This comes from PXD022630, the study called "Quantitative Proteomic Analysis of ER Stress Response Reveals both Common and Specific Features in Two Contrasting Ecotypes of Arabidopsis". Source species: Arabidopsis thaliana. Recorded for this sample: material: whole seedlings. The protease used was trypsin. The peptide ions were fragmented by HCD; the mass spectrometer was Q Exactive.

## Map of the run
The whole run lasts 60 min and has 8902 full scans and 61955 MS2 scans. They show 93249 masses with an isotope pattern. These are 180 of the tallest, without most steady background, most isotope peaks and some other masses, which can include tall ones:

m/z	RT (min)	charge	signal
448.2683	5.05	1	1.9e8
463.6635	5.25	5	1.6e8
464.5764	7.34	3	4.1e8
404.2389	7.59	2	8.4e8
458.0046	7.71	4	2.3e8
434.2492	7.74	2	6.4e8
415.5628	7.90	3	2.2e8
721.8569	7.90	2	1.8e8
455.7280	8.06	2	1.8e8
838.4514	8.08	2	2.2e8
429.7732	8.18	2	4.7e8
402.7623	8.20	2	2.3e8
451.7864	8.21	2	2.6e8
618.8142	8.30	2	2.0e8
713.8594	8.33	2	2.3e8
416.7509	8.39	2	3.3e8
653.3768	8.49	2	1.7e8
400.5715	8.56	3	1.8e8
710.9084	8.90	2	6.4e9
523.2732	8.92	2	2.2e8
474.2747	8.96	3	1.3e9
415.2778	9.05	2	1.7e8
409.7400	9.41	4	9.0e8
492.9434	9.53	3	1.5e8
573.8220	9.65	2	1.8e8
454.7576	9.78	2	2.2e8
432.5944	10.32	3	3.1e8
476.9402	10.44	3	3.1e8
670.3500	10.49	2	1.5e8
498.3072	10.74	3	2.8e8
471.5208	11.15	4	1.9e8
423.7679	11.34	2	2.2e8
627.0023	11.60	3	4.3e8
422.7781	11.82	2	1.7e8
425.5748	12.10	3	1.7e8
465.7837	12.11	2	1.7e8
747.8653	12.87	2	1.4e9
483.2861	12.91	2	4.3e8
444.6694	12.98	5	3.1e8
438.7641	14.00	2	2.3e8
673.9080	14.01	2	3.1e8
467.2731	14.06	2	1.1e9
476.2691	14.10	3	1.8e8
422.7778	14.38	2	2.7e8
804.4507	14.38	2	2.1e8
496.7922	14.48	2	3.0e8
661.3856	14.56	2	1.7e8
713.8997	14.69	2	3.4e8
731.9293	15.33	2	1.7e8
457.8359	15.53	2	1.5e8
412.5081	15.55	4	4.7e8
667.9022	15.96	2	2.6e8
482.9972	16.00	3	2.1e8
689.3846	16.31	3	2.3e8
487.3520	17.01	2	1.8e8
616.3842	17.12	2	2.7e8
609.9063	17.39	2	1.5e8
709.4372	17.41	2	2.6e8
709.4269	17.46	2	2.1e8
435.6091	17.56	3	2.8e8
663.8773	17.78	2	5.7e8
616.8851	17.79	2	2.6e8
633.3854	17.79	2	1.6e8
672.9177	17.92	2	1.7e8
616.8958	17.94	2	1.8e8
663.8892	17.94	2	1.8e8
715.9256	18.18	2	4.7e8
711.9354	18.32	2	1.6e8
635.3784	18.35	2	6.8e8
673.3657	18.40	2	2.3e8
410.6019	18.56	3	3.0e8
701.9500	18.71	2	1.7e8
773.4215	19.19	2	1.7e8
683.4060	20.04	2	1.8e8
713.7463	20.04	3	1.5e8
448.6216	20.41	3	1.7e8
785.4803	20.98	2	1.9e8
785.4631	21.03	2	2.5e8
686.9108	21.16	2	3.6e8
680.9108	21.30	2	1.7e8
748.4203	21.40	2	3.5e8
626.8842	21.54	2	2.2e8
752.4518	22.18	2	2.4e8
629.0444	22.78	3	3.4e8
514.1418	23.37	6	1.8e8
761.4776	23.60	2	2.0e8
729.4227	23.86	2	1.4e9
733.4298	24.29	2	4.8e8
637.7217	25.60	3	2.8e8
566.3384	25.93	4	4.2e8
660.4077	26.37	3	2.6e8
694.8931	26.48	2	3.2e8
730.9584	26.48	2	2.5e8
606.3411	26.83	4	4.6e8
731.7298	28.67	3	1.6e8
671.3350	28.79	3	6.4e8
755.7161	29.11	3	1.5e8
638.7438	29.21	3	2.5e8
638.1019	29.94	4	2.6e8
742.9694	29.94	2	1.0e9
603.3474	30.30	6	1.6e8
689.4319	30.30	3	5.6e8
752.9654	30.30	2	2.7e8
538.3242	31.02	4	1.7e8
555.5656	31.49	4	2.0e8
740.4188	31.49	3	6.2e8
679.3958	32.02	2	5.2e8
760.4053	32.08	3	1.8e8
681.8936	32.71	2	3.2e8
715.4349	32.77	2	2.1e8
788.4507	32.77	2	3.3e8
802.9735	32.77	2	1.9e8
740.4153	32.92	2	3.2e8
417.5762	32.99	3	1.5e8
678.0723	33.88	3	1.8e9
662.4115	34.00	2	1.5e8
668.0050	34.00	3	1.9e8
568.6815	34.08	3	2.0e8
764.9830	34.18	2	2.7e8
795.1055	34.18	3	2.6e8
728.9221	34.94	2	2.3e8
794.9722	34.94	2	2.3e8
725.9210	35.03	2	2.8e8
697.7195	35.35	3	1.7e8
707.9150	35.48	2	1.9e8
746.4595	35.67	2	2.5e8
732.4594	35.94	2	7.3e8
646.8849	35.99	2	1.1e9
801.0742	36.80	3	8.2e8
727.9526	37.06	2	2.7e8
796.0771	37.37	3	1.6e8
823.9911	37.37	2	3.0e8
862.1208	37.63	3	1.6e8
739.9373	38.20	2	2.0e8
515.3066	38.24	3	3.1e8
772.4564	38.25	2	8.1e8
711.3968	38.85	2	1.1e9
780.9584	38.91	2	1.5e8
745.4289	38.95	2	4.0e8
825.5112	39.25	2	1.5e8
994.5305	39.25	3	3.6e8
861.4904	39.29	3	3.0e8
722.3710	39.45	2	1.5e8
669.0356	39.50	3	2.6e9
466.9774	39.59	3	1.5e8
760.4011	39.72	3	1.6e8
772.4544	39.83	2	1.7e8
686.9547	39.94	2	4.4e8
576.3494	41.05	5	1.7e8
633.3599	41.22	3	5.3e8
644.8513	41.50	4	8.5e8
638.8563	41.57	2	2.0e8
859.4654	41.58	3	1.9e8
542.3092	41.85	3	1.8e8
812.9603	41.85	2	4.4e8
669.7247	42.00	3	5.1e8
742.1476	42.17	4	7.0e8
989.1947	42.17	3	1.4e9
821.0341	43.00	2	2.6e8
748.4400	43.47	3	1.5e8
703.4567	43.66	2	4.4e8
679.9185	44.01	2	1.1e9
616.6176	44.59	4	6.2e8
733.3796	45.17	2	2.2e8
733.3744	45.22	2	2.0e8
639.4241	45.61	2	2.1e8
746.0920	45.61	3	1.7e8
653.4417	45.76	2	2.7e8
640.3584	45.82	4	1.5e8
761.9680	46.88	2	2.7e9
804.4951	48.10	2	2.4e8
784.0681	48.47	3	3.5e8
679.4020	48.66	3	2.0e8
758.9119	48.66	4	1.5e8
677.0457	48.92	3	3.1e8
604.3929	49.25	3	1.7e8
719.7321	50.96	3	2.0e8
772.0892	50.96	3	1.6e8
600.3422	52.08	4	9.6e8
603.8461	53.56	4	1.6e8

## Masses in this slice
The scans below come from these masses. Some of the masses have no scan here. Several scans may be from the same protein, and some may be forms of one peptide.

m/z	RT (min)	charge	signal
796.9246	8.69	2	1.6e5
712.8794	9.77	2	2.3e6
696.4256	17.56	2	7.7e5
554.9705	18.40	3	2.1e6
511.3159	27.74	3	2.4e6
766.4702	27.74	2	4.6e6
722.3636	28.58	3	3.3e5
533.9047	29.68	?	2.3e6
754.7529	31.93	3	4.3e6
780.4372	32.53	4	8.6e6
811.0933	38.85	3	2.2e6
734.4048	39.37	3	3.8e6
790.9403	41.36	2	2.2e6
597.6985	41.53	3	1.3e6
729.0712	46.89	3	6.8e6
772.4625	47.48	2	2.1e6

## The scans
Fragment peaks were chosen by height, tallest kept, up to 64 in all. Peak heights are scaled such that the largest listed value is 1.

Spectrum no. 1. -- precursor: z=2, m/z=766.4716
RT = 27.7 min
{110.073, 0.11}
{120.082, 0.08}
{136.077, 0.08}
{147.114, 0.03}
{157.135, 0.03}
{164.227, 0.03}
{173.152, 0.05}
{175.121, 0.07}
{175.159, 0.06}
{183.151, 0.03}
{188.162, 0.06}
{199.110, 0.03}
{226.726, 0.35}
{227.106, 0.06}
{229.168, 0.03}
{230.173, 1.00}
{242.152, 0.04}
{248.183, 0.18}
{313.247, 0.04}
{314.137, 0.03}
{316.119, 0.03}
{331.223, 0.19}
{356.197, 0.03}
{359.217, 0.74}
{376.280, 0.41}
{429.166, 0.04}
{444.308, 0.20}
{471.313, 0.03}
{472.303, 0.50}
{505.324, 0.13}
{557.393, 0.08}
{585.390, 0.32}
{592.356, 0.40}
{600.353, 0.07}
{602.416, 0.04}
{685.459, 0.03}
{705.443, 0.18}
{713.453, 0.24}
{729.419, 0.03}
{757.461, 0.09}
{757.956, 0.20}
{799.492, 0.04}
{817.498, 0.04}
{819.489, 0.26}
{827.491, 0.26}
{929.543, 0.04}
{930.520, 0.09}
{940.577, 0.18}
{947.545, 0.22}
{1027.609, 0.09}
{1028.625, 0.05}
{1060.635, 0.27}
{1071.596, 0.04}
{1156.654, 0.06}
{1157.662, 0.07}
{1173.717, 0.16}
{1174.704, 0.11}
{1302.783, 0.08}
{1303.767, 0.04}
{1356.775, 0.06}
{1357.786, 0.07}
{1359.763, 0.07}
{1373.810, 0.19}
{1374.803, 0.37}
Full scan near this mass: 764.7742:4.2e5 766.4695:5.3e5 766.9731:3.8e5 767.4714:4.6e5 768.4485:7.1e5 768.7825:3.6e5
Likeliest peptide: (tmt)-EILQNLSEK(tmt)
Chance of being right: 99%
Protein: Phosphatidylserine decarboxylase proenzyme 3 (PSD3, A4GNA8)
Marked peaks:
ion	m/z
y_1	376.28
y_2	505.32
y_3	592.36
y_4	705.44
y_5	819.49
y_6	947.55
y_7	1060.64
y_8	1173.72
b_1	359.22
b_2	472.30
b_3	585.39
b_4	713.45
b_5	827.49
b_6	940.58
b_7	1027.61
b_8	1156.65
y_6-H2O	929.54
y_6-NH3	930.52
a_1	331.22
a_2	444.31
a_3	557.39
a_4	685.46
a_5	799.49
precursor-H2O²⁺	757.46
precursor-NH3²⁺	757.96
internal LQ	242.15
internal LQN	356.20
cleaved tag	230.17
b_7 M+1	1028.63
b_8 M+1	1157.66
y_8 M+1	1174.70

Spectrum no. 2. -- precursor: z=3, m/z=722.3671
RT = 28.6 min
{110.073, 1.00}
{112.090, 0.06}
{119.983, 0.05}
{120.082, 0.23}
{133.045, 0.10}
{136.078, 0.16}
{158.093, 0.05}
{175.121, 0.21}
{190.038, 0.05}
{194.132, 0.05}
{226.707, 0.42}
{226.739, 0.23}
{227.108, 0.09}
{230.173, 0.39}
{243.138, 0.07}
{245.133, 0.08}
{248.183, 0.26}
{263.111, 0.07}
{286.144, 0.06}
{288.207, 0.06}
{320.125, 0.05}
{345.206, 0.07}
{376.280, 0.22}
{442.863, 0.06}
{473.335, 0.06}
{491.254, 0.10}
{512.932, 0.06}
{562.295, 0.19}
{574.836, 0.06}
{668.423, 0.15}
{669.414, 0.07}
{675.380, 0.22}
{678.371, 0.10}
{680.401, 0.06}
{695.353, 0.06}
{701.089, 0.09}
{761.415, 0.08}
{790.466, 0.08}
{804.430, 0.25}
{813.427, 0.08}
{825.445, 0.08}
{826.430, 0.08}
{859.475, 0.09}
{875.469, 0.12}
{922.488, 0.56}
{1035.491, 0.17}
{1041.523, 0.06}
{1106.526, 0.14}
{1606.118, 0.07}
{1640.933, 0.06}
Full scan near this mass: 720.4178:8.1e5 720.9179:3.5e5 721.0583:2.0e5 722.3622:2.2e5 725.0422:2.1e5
Likeliest peptide: (tmt)-C(cam)TALEAC(cam)AHPFFNELR
Chance of being right: 99%
Protein: Shaggy-related protein kinase zeta (ASK6, Q39010) (or a close relative)
Marked peaks:
ion	m/z
y_1	175.12
y_2	288.21
y_5	678.37
y_6	825.45
y_7	922.49
b_2	491.25
b_3	562.30
b_4	675.38
b_5	804.43
b_6	875.47
b_7	1035.49
b_8	1106.53
y_1-NH3	158.09
y_8-H2O	1041.52
internal LE	243.14
internal PF	245.13
immonium H	110.07
immonium R-NH3	112.09
immonium F	120.08
immonium C(cam)	133.05
cleaved tag	230.17

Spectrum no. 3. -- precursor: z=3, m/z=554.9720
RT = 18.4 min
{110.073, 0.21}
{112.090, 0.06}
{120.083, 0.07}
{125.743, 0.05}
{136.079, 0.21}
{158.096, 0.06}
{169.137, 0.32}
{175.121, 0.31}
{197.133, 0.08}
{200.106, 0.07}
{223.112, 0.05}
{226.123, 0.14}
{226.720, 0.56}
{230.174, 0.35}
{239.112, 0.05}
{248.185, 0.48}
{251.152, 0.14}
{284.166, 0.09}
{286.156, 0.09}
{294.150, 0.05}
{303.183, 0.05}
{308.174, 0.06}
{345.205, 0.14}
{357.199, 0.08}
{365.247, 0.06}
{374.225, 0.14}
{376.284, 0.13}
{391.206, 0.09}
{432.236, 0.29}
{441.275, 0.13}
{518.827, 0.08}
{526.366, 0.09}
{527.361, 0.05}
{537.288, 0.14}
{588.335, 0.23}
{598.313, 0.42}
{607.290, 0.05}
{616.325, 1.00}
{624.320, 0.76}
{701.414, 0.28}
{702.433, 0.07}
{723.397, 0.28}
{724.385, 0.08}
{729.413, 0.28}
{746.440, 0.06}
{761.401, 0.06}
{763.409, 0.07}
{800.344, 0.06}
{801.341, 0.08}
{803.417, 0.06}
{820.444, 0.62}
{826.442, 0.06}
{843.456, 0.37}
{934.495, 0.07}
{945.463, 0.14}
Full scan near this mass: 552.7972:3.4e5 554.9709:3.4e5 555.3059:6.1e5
Likeliest peptide: (tmt)-DSPSINPVSYAQR
Chance of being right: 99%
Protein: Large ribosomal subunit protein uL1c (AN1_LOCUS10774, A0A654F199)
Marked peaks:
ion	m/z
y_1	175.12
y_2	303.18
y_3	374.23
y_4	537.29
y_5	624.32
y_6	723.40
y_7	820.44
y_8	934.50
b_1	345.21
b_2	432.24
b_4	616.33
b_5	729.41
b_6	843.46
y_1-NH3	158.10
y_2-NH3	286.16
y_3-NH3	357.20
y_5-NH3	607.29
y_7-NH3	803.42
b_4-H2O	598.31
b_6-NH3	826.44
a_4	588.34
a_5	701.41
internal PV-CO	169.14
internal PV	197.13
internal AQ	200.11
internal PVS	284.17
immonium R-NH3	112.09
immonium Y	136.08
cleaved tag	230.17

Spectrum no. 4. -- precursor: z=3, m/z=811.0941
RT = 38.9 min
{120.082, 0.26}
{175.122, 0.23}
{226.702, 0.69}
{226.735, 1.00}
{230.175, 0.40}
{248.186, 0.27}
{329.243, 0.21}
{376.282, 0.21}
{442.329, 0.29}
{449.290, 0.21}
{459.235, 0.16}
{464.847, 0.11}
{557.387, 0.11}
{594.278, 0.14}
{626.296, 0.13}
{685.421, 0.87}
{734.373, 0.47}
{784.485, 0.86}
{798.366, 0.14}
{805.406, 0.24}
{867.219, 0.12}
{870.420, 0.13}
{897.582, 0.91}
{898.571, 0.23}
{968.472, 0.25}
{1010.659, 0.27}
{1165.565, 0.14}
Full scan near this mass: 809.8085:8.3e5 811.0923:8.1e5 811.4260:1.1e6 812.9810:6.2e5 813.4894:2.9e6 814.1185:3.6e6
Likeliest peptide: (tmt)-VLNEVLLQNM(ox)YAGFAGSM(ox)GR
Chance of being right: 90%
Protein: Lectin-like protein At3g16530 (At3g16530, Q9LK72)
Marked peaks:
ion	m/z
y_1	175.12
y_6	594.28
y_8	798.37
b_1	329.24
b_2	442.33
b_4	685.42
b_5	784.49
b_6	897.58
b_7	1010.66
y_5-CH4SO	459.24
y_8-CH4SO	734.37
y_10-CH4SO	968.47
precursor-NH3³⁺	805.41
immonium F	120.08
cleaved tag	230.18
b_6 M+1	898.57

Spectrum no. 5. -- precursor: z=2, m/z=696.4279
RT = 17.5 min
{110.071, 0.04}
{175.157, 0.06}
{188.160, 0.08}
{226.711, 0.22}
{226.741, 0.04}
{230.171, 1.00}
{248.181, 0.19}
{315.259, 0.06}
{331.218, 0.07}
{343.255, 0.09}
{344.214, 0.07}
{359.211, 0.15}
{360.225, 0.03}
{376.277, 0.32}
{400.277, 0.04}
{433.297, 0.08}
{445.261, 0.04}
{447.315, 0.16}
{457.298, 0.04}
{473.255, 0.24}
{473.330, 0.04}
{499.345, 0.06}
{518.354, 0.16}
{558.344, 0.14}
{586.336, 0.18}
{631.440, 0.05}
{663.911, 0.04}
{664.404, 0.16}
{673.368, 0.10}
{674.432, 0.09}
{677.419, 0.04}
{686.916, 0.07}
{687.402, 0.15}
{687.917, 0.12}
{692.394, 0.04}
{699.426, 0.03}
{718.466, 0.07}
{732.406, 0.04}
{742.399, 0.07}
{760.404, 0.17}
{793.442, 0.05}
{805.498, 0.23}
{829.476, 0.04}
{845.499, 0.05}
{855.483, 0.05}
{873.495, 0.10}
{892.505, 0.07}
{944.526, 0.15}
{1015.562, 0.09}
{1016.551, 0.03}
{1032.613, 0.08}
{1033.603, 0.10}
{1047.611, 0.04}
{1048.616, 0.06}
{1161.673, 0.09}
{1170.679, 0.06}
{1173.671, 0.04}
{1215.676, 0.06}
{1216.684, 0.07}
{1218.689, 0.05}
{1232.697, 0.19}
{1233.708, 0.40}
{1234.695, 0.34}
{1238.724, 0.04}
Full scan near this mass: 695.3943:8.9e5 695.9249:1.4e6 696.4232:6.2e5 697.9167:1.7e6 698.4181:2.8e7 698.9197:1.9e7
Likeliest peptide: (tmt)-ENISSIAAK(tmt) picked at isotope +1
Chance of being right: 99%
Protein: Lon N-terminal domain-containing protein (At1g35340, A0A654EGZ9)
Marked peaks:
ion	m/z
y_1	376.28
y_2	447.32
y_3	518.35
y_4	631.44
y_5	718.47
y_6	805.50
y_8	1032.61
b_1	359.21
b_2	473.26
b_3	586.34
b_4	673.37
b_5	760.40
b_6	873.50
b_7	944.53
b_8	1015.56
b_5-H2O	742.40
b_6-H2O	855.48
a_1	331.22
a_2	445.26
a_3	558.34
a_5	732.41
a_6	845.50
precursor-H2O²⁺	686.92
precursor-NH3²⁺	687.40
cleaved tag	230.17
b_8 M+1	1016.55
y_8 M+1	1033.60

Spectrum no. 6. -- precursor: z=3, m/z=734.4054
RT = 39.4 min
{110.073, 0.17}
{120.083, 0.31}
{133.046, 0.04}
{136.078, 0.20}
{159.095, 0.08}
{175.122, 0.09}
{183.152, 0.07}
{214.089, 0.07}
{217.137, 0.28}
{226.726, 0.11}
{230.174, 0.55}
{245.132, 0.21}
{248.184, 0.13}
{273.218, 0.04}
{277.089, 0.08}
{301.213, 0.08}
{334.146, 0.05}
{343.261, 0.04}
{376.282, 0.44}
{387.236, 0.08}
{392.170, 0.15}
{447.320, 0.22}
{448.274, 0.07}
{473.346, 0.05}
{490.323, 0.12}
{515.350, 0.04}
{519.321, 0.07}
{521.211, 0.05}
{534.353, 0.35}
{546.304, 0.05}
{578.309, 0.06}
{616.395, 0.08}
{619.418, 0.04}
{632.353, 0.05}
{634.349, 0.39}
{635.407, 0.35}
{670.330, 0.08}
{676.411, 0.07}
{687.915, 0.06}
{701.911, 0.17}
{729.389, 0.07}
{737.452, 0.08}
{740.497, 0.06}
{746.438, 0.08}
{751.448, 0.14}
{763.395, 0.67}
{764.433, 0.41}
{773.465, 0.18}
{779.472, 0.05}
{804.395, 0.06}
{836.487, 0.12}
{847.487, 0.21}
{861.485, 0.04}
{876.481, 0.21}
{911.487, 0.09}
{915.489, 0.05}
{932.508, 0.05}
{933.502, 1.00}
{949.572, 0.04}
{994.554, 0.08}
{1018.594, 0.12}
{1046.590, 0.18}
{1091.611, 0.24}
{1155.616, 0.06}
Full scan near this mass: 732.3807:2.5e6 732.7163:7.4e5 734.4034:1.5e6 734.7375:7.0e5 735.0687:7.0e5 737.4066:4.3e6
Likeliest peptide: (tmt)-AFADEIGIPFM(ox)ETSAK(tmt)
Chance of being right: 99%
Protein: Ras-related protein RABD2a (RABD2A, P28188)
Marked peaks:
ion	m/z
y_1	376.28
y_2	447.32
y_3	534.35
y_4	635.41
y_6	911.49
y_8	1155.62
y_8²⁺	578.31
b_1	301.21
b_3	519.32
b_4	634.35
b_5	763.40
b_6	876.48
b_7	933.50
b_8	1046.59
y_5-H2O	746.44
y_6-CH4SO	847.49
y_7-CH4SO	994.55
y_8-CH4SO	1091.61
y_8-CH4SO²⁺	546.30
b_7-H2O	915.49
a_1	273.22
a_8	1018.59
internal PF-CO	217.14
internal PF	245.13
internal M(ox)E	277.09
internal FAD	334.15
internal PFM(ox)	392.17
internal PFM(ox)E	521.21
immonium F	120.08
cleaved tag	230.17

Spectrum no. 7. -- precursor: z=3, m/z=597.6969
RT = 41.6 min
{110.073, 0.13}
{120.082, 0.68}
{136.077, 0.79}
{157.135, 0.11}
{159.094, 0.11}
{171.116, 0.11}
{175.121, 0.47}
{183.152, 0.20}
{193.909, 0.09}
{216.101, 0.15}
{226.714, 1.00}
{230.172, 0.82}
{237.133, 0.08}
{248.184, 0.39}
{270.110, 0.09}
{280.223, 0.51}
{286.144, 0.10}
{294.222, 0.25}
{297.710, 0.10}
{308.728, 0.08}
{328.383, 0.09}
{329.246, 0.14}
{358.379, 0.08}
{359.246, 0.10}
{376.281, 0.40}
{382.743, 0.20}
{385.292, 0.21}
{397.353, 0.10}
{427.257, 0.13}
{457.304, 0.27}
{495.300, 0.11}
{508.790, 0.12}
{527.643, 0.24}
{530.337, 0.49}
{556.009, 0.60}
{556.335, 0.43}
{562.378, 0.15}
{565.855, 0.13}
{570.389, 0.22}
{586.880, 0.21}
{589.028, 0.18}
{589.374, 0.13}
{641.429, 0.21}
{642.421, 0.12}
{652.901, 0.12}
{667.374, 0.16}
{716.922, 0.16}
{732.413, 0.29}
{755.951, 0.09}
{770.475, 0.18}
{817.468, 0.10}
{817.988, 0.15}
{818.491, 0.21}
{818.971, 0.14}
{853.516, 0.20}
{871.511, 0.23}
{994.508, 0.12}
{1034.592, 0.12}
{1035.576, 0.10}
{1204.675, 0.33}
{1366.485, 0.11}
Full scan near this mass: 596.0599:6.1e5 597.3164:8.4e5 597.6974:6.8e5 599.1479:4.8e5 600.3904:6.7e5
Likeliest peptide: (tmt)-K(tmt)PIFDLMEAIR
Chance of being right: 80%
Protein: Large ribosomal subunit protein uL1c (AN1_LOCUS10774, A0A654F199), if the peptide is right
Marked peaks:
ion	m/z
y_1	175.12
y_3	359.25
y_6	732.41
y_8	994.51
b_1²⁺	294.22
b_5²⁺	530.34
b_6²⁺	586.88
b_8²⁺	716.92
immonium F	120.08
cleaved tag	230.17

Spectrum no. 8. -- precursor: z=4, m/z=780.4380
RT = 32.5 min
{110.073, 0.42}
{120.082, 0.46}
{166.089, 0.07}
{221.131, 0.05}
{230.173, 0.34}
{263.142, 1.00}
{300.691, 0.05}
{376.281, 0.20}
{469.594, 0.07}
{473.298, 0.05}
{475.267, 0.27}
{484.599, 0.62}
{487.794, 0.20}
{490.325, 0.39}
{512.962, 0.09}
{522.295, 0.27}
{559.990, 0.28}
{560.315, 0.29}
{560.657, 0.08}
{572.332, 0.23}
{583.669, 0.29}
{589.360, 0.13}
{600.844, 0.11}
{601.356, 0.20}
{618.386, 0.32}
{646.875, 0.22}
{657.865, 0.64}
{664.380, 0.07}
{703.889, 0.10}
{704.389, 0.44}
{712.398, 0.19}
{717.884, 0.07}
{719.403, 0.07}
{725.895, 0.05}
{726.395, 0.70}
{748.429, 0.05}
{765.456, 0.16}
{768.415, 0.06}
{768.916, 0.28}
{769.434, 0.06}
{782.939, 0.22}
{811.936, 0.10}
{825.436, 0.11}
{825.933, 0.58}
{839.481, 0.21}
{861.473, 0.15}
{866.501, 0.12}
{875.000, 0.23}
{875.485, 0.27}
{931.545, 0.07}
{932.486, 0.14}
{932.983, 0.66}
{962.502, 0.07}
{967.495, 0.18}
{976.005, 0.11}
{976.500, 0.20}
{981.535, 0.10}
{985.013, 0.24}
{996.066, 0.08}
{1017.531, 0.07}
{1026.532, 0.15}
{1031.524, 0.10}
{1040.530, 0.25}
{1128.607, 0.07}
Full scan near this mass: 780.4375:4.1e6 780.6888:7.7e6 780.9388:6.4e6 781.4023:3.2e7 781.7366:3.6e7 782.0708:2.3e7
Likeliest peptide: (tmt)-TNDGK(tmt)PENHILAIEFDTFQNK(tmt)
Chance of being right: 99%
Protein: Lectin-like protein At3g16530 (At3g16530, Q9LK72)
Marked peaks:
ion	m/z
y_1	376.28
y_2	490.33
y_3	618.39
y_4	765.46
y_5	866.50
y_6	981.54
y_7	1128.61
b_5²⁺	487.79
b_7²⁺	600.84
b_8²⁺	657.87
b_9²⁺	726.40
b_9³⁺	484.60
b_10²⁺	782.94
b_10³⁺	522.30
b_11²⁺	839.48
b_11³⁺	559.99
b_12²⁺	875.00
b_12³⁺	583.67
b_13²⁺	931.55
b_14²⁺	996.07
b_14³⁺	664.38
y_2-NH3	473.30
y_3-NH3	601.36
y_4-NH3	748.43
b_9-NH3²⁺	717.88
internal PENHIL	704.39
immonium H	110.07
immonium F	120.08
cleaved tag	230.17
b_11³⁺ M+1	560.32
b_11³⁺ M+2	560.66

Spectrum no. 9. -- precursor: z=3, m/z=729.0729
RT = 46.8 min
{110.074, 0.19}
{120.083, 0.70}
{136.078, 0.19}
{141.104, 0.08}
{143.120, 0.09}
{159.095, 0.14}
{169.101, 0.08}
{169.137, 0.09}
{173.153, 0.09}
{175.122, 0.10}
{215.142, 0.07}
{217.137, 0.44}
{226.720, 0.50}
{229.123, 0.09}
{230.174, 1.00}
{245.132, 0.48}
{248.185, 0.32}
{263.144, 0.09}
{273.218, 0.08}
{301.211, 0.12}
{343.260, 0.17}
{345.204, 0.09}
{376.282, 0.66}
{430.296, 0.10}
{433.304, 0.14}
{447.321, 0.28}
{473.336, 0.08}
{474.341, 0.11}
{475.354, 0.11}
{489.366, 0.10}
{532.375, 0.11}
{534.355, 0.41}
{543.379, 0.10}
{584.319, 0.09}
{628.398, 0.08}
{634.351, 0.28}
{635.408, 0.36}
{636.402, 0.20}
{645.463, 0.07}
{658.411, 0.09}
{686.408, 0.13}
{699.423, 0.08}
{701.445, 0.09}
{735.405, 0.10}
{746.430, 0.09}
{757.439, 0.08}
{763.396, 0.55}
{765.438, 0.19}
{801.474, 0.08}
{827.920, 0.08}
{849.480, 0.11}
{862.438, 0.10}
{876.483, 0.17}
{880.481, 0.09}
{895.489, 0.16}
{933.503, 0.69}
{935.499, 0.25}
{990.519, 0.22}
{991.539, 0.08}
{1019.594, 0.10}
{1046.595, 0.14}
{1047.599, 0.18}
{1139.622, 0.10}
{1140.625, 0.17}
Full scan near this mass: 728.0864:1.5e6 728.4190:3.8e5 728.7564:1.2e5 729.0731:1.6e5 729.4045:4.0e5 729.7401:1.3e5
Relative to scan 6, this peptide measures about 16.00 Da lighter. Recurring here: scan 6's b_5, b_6, b_7, b_8, y_1, y_2, y_3 and y_4. Moved by the same mass: scan 6's y_6 to 895.49, y_8 to 1139.62.
Likeliest peptide: (tmt)-AFADEIGIPFMETSAK(tmt)
Chance of being right: 99%
Protein: Ras-related protein RABD2a (RABD2A, P28188)
Marked peaks:
ion	m/z
y_1	376.28
y_2	447.32
y_3	534.36
y_4	635.41
y_6	895.49
y_8	1139.62
b_1	301.21
b_4	634.35
b_5	763.40
b_6	876.48
b_7	933.50
b_8	1046.60
y_2-NH3	430.30
y_5-H2O	746.43
a_1	273.22
a_5	735.41
immonium F	120.08
cleaved tag	230.17
y_4 M+1	636.40
b_8 M+1	1047.60

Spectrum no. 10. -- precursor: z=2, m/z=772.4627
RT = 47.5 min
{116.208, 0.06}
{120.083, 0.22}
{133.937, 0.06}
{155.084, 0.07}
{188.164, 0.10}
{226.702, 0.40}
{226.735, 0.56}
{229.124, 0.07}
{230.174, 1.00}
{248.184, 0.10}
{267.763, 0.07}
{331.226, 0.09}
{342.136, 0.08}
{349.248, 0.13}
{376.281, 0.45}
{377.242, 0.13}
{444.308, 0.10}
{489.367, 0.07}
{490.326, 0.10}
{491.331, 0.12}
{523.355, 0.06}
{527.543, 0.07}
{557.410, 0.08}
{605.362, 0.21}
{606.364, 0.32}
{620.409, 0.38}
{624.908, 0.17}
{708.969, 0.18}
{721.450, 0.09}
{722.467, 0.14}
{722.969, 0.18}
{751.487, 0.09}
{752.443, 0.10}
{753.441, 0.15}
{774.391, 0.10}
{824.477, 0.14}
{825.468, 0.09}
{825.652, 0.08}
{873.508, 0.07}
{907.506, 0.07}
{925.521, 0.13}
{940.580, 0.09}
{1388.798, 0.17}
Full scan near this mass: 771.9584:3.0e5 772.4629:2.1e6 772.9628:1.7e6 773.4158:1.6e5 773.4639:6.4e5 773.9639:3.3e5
Likeliest peptide: unidentified

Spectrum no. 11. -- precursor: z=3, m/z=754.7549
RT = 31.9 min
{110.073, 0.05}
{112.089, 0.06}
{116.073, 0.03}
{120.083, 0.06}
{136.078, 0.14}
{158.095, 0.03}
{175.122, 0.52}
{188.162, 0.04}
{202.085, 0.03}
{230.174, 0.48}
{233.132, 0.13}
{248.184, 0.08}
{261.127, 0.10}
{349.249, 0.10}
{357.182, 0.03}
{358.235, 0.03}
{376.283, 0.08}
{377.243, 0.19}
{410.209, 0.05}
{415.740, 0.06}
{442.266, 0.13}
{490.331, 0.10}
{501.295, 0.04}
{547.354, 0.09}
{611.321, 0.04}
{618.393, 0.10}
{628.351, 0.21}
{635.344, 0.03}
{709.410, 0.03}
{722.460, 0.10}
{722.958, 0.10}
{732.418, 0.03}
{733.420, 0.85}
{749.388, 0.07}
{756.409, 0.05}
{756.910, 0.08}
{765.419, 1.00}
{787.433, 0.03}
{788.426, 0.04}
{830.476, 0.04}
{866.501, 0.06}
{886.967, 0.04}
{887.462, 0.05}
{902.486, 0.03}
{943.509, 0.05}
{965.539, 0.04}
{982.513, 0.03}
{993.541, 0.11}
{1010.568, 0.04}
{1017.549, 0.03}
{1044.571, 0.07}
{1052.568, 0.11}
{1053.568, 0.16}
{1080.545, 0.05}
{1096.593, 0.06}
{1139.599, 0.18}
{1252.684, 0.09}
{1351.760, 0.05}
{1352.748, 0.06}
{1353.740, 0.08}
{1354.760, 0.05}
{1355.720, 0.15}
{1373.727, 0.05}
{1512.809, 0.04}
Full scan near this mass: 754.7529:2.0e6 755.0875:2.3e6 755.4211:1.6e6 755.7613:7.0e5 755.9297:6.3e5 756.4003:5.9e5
Likeliest peptide: (tmt)-FLGADPYLSGEVRPIQDR
Chance of being right: 99%
Protein: Lon N-terminal domain-containing protein (At1g35340, A0A654EGZ9)
Marked peaks:
ion	m/z
y_1	175.12
y_5	628.35
y_7²⁺	442.27
y_13²⁺	765.42
y_16²⁺	886.97
y_17²⁺	943.51
b_1	377.24
b_2	490.33
b_3	547.35
b_4	618.39
b_5	733.42
b_6	830.48
b_7	993.54
b_17²⁺	1044.57
y_1-NH3	158.10
y_5-NH3	611.32
y_9-NH3	1052.57
y_10-NH3	1139.60
y_11-NH3	1252.68
y_13-NH3	1512.81
y_13-H2O²⁺	756.41
y_13-NH3²⁺	756.91
a_1	349.25
a_7	965.54
internal PY-CO	233.13
internal PY	261.13
internal IQD	357.18
immonium R-NH3	112.09
immonium F	120.08
immonium Y	136.08
cleaved tag	230.17
y_16²⁺ M+1	887.46

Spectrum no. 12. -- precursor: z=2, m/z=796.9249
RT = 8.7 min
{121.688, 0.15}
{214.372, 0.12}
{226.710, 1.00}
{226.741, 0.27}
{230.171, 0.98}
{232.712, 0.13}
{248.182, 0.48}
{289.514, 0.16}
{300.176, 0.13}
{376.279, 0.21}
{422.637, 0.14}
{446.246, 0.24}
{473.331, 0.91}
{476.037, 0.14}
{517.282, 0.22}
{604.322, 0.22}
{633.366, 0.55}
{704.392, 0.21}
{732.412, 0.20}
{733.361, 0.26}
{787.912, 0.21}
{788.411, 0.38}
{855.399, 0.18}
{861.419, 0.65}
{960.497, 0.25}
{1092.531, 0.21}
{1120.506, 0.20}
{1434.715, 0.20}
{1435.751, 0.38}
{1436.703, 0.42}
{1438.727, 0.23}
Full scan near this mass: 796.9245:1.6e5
Likeliest peptide: (tmt)-SEASEQVC(cam)PK(tmt)
Chance of being right: 99%
Protein: G-type lectin S-receptor-like serine/threonine-protein kinase At1g11330 (At1g11330, Q9SXB8)
Marked peaks:
ion	m/z
y_1	376.28
y_2	473.33
y_3	633.37
y_4	732.41
b_2	446.25
b_3	517.28
b_4	604.32
b_5	733.36
b_6	861.42
b_7	960.50
b_8	1120.51
a_8	1092.53
precursor-H2O²⁺	787.91
precursor-NH3²⁺	788.41
cleaved tag	230.17

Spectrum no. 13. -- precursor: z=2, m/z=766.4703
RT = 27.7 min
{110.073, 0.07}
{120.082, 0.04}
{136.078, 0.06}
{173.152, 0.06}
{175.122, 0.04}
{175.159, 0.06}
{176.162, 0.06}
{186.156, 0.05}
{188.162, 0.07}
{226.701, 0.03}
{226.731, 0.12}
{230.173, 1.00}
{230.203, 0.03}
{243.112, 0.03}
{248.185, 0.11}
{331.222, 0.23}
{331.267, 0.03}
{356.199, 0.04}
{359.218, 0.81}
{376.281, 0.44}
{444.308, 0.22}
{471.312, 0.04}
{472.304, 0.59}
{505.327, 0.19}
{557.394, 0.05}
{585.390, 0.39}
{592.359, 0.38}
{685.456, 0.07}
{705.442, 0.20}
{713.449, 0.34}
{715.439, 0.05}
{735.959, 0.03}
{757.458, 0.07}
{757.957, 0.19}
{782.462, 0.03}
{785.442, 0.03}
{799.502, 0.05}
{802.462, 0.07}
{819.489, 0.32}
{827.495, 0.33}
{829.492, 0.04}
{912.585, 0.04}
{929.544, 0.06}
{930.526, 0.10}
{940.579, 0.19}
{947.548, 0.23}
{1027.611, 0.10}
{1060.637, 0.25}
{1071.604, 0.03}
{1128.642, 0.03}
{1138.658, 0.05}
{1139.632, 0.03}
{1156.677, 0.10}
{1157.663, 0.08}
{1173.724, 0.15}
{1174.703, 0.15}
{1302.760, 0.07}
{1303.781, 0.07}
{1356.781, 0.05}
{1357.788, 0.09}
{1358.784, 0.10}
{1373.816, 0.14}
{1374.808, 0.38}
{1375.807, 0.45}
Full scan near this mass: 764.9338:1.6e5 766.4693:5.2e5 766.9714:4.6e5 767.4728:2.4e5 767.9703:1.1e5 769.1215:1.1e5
Same precursor as scan 1 and at about the same time. Shared peaks include that scan's y_1, y_2, y_3, y_4, y_5, y_6, y_7 and y_8.
Likeliest peptide: (tmt)-EILQNLSEK(tmt)
Chance of being right: 99%
Protein: Phosphatidylserine decarboxylase proenzyme 3 (PSD3, A4GNA8)
Marked peaks:
ion	m/z
y_1	376.28
y_2	505.33
y_3	592.36
y_4	705.44
y_5	819.49
y_6	947.55
y_7	1060.64
y_8	1173.72
b_1	359.22
b_2	472.30
b_3	585.39
b_4	713.45
b_5	827.50
b_6	940.58
b_7	1027.61
y_5-NH3	802.46
y_6-H2O	929.54
y_6-NH3	930.53
b_8-NH3	1139.63
a_1	331.22
a_2	444.31
a_3	557.39
a_4	685.46
a_5	799.50
a_6	912.59
precursor-H2O²⁺	757.46
precursor-NH3²⁺	757.96
internal QN	243.11
internal LQN	356.20
cleaved tag	230.17

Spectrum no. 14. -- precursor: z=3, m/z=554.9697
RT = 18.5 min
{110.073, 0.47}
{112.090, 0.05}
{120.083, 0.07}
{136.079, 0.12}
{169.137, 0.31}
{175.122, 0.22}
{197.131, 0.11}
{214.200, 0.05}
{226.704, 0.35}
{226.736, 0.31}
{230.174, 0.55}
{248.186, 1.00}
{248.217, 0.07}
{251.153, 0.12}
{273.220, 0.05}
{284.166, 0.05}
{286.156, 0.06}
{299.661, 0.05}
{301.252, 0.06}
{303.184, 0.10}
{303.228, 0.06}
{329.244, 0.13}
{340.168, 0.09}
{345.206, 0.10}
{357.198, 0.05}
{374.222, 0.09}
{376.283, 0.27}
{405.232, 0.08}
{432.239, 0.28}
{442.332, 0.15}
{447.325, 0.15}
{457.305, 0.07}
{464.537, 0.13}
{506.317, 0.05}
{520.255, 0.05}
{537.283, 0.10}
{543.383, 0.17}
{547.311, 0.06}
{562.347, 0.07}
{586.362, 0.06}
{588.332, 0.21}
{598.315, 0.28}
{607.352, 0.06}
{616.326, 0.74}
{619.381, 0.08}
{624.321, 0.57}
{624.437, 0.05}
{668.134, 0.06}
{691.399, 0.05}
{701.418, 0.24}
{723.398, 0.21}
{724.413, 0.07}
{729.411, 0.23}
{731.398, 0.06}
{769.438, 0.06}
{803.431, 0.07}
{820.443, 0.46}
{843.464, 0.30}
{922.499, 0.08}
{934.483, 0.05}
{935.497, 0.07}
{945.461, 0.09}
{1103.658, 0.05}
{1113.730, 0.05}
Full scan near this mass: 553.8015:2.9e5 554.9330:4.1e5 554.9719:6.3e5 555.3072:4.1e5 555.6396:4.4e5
The same precursor as scan 3 and at about the same time. Shared peaks include scan 3's y_1, y_2, y_3, y_4, y_5, y_6, y_7 and y_8.
Likeliest peptide: (tmt)-DSPSINPVSYAQR
Chance of being right: 99%
Protein: Large ribosomal subunit protein uL1c (AN1_LOCUS10774, A0A654F199)
Marked peaks:
ion	m/z
y_1	175.12
y_2	303.18
y_3	374.22
y_4	537.28
y_5	624.32
y_6	723.40
y_7	820.44
y_8	934.48
b_1	345.21
b_2	432.24
b_4	616.33
b_5	729.41
b_6	843.46
y_2-NH3	286.16
y_3-NH3	357.20
y_4-NH3	520.26
y_7-NH3	803.43
b_4-H2O	598.32
b_7-H2O	922.50
a_4	588.33
a_5	701.42
internal PVS	284.17
immonium R-NH3	112.09
immonium Y	136.08
cleaved tag	230.17
y_6 M+1	724.41

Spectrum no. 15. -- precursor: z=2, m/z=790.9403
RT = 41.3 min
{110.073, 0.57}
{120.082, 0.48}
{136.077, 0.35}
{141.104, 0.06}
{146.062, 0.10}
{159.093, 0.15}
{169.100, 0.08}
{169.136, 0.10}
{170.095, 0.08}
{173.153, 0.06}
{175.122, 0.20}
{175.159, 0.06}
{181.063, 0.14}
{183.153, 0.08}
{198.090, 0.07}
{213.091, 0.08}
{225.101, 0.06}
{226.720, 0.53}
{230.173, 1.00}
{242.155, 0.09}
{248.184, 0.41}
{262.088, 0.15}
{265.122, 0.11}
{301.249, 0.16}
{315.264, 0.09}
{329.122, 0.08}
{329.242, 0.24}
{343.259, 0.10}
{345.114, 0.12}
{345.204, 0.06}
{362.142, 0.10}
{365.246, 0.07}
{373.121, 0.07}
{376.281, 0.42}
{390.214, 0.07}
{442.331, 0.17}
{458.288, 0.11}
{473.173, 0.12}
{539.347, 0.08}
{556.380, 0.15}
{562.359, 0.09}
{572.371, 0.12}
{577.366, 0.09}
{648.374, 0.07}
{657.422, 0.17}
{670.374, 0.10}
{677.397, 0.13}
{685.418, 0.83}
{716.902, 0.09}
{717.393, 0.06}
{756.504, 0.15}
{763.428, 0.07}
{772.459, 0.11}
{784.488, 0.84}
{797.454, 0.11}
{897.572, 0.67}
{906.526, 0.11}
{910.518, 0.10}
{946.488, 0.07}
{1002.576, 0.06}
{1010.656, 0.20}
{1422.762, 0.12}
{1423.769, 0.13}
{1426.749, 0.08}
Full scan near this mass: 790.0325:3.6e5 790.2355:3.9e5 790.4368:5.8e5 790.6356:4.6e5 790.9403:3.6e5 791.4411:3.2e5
Compared with scan 4, the neutral mass is about 850.39 Da lighter. The peaks in common include scan 4's b_1, b_2, b_4, b_5, b_6 and b_7.
Likeliest peptide: (tmt)-VLNEVLLQNM(ox)Y
Chance of being right: 99%
Protein: Lectin-like protein At3g16530 (At3g16530, Q9LK72)
Marked peaks:
ion	m/z
y_2	329.12
b_1	329.24
b_2	442.33
b_3	556.38
b_4	685.42
b_5	784.49
b_6	897.57
b_7	1010.66
y_2-CH4SO	265.12
b_3-NH3	539.35
a_1	301.25
a_4	657.42
immonium Y	136.08
cleaved tag	230.17

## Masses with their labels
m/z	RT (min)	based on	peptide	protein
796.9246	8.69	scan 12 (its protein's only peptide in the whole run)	(tmt)-SEASEQVC(cam)PK(tmt)	At1g11330 (rests on one peptide)
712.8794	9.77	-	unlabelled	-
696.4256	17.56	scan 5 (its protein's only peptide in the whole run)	(tmt)-ENISSIAAK(tmt) picked at isotope +1	Lon N-terminal domain-containing protein (A0A654EGZ9) (rests on one peptide)
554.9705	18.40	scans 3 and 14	(tmt)-DSPSINPVSYAQR	Large ribosomal subunit protein uL1c (A0A654F199)
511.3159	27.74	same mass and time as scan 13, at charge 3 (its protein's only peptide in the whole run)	(tmt)-EILQNLSEK(tmt)	PSD3 (rests on one peptide)
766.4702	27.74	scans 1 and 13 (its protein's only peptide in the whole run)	(tmt)-EILQNLSEK(tmt)	PSD3 (rests on one peptide)
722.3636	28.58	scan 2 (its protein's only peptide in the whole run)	(tmt)-C(cam)TALEAC(cam)AHPFFNELR	ASK6 (or a close relative) (rests on one peptide)
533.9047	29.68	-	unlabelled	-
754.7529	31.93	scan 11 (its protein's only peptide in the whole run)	(tmt)-FLGADPYLSGEVRPIQDR	Lon N-terminal domain-containing protein (A0A654EGZ9) (rests on one peptide)
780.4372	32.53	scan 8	(tmt)-TNDGK(tmt)PENHILAIEFDTFQNK(tmt)	At3g16530
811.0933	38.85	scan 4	(tmt)-VLNEVLLQNM(ox)YAGFAGSM(ox)GR	At3g16530
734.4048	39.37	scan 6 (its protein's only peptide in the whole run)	(tmt)-AFADEIGIPFM(ox)ETSAK(tmt)	RABD2A (rests on one peptide)
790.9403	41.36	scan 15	(tmt)-VLNEVLLQNM(ox)Y	At3g16530
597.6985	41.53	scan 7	(tmt)-K(tmt)PIFDLMEAIR (uncertain)	Large ribosomal subunit protein uL1c (A0A654F199), if the peptide is right
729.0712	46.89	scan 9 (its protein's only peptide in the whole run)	(tmt)-AFADEIGIPFMETSAK(tmt)	RABD2A (rests on one peptide)
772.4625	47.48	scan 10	unlabelled	-

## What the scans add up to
- Scans 4, 8 and 15: 3 peptides of Lectin-like protein At3g16530 (At3g16530, Q9LK72). These scans cover residues 131-151 and 238-257 of its 276 residues.
- Scans 5 and 11: 2 peptides of Lon N-terminal domain-containing protein (At1g35340, A0A654EGZ9). These scans cover residues 168-185 and 299-307 of its 316 residues.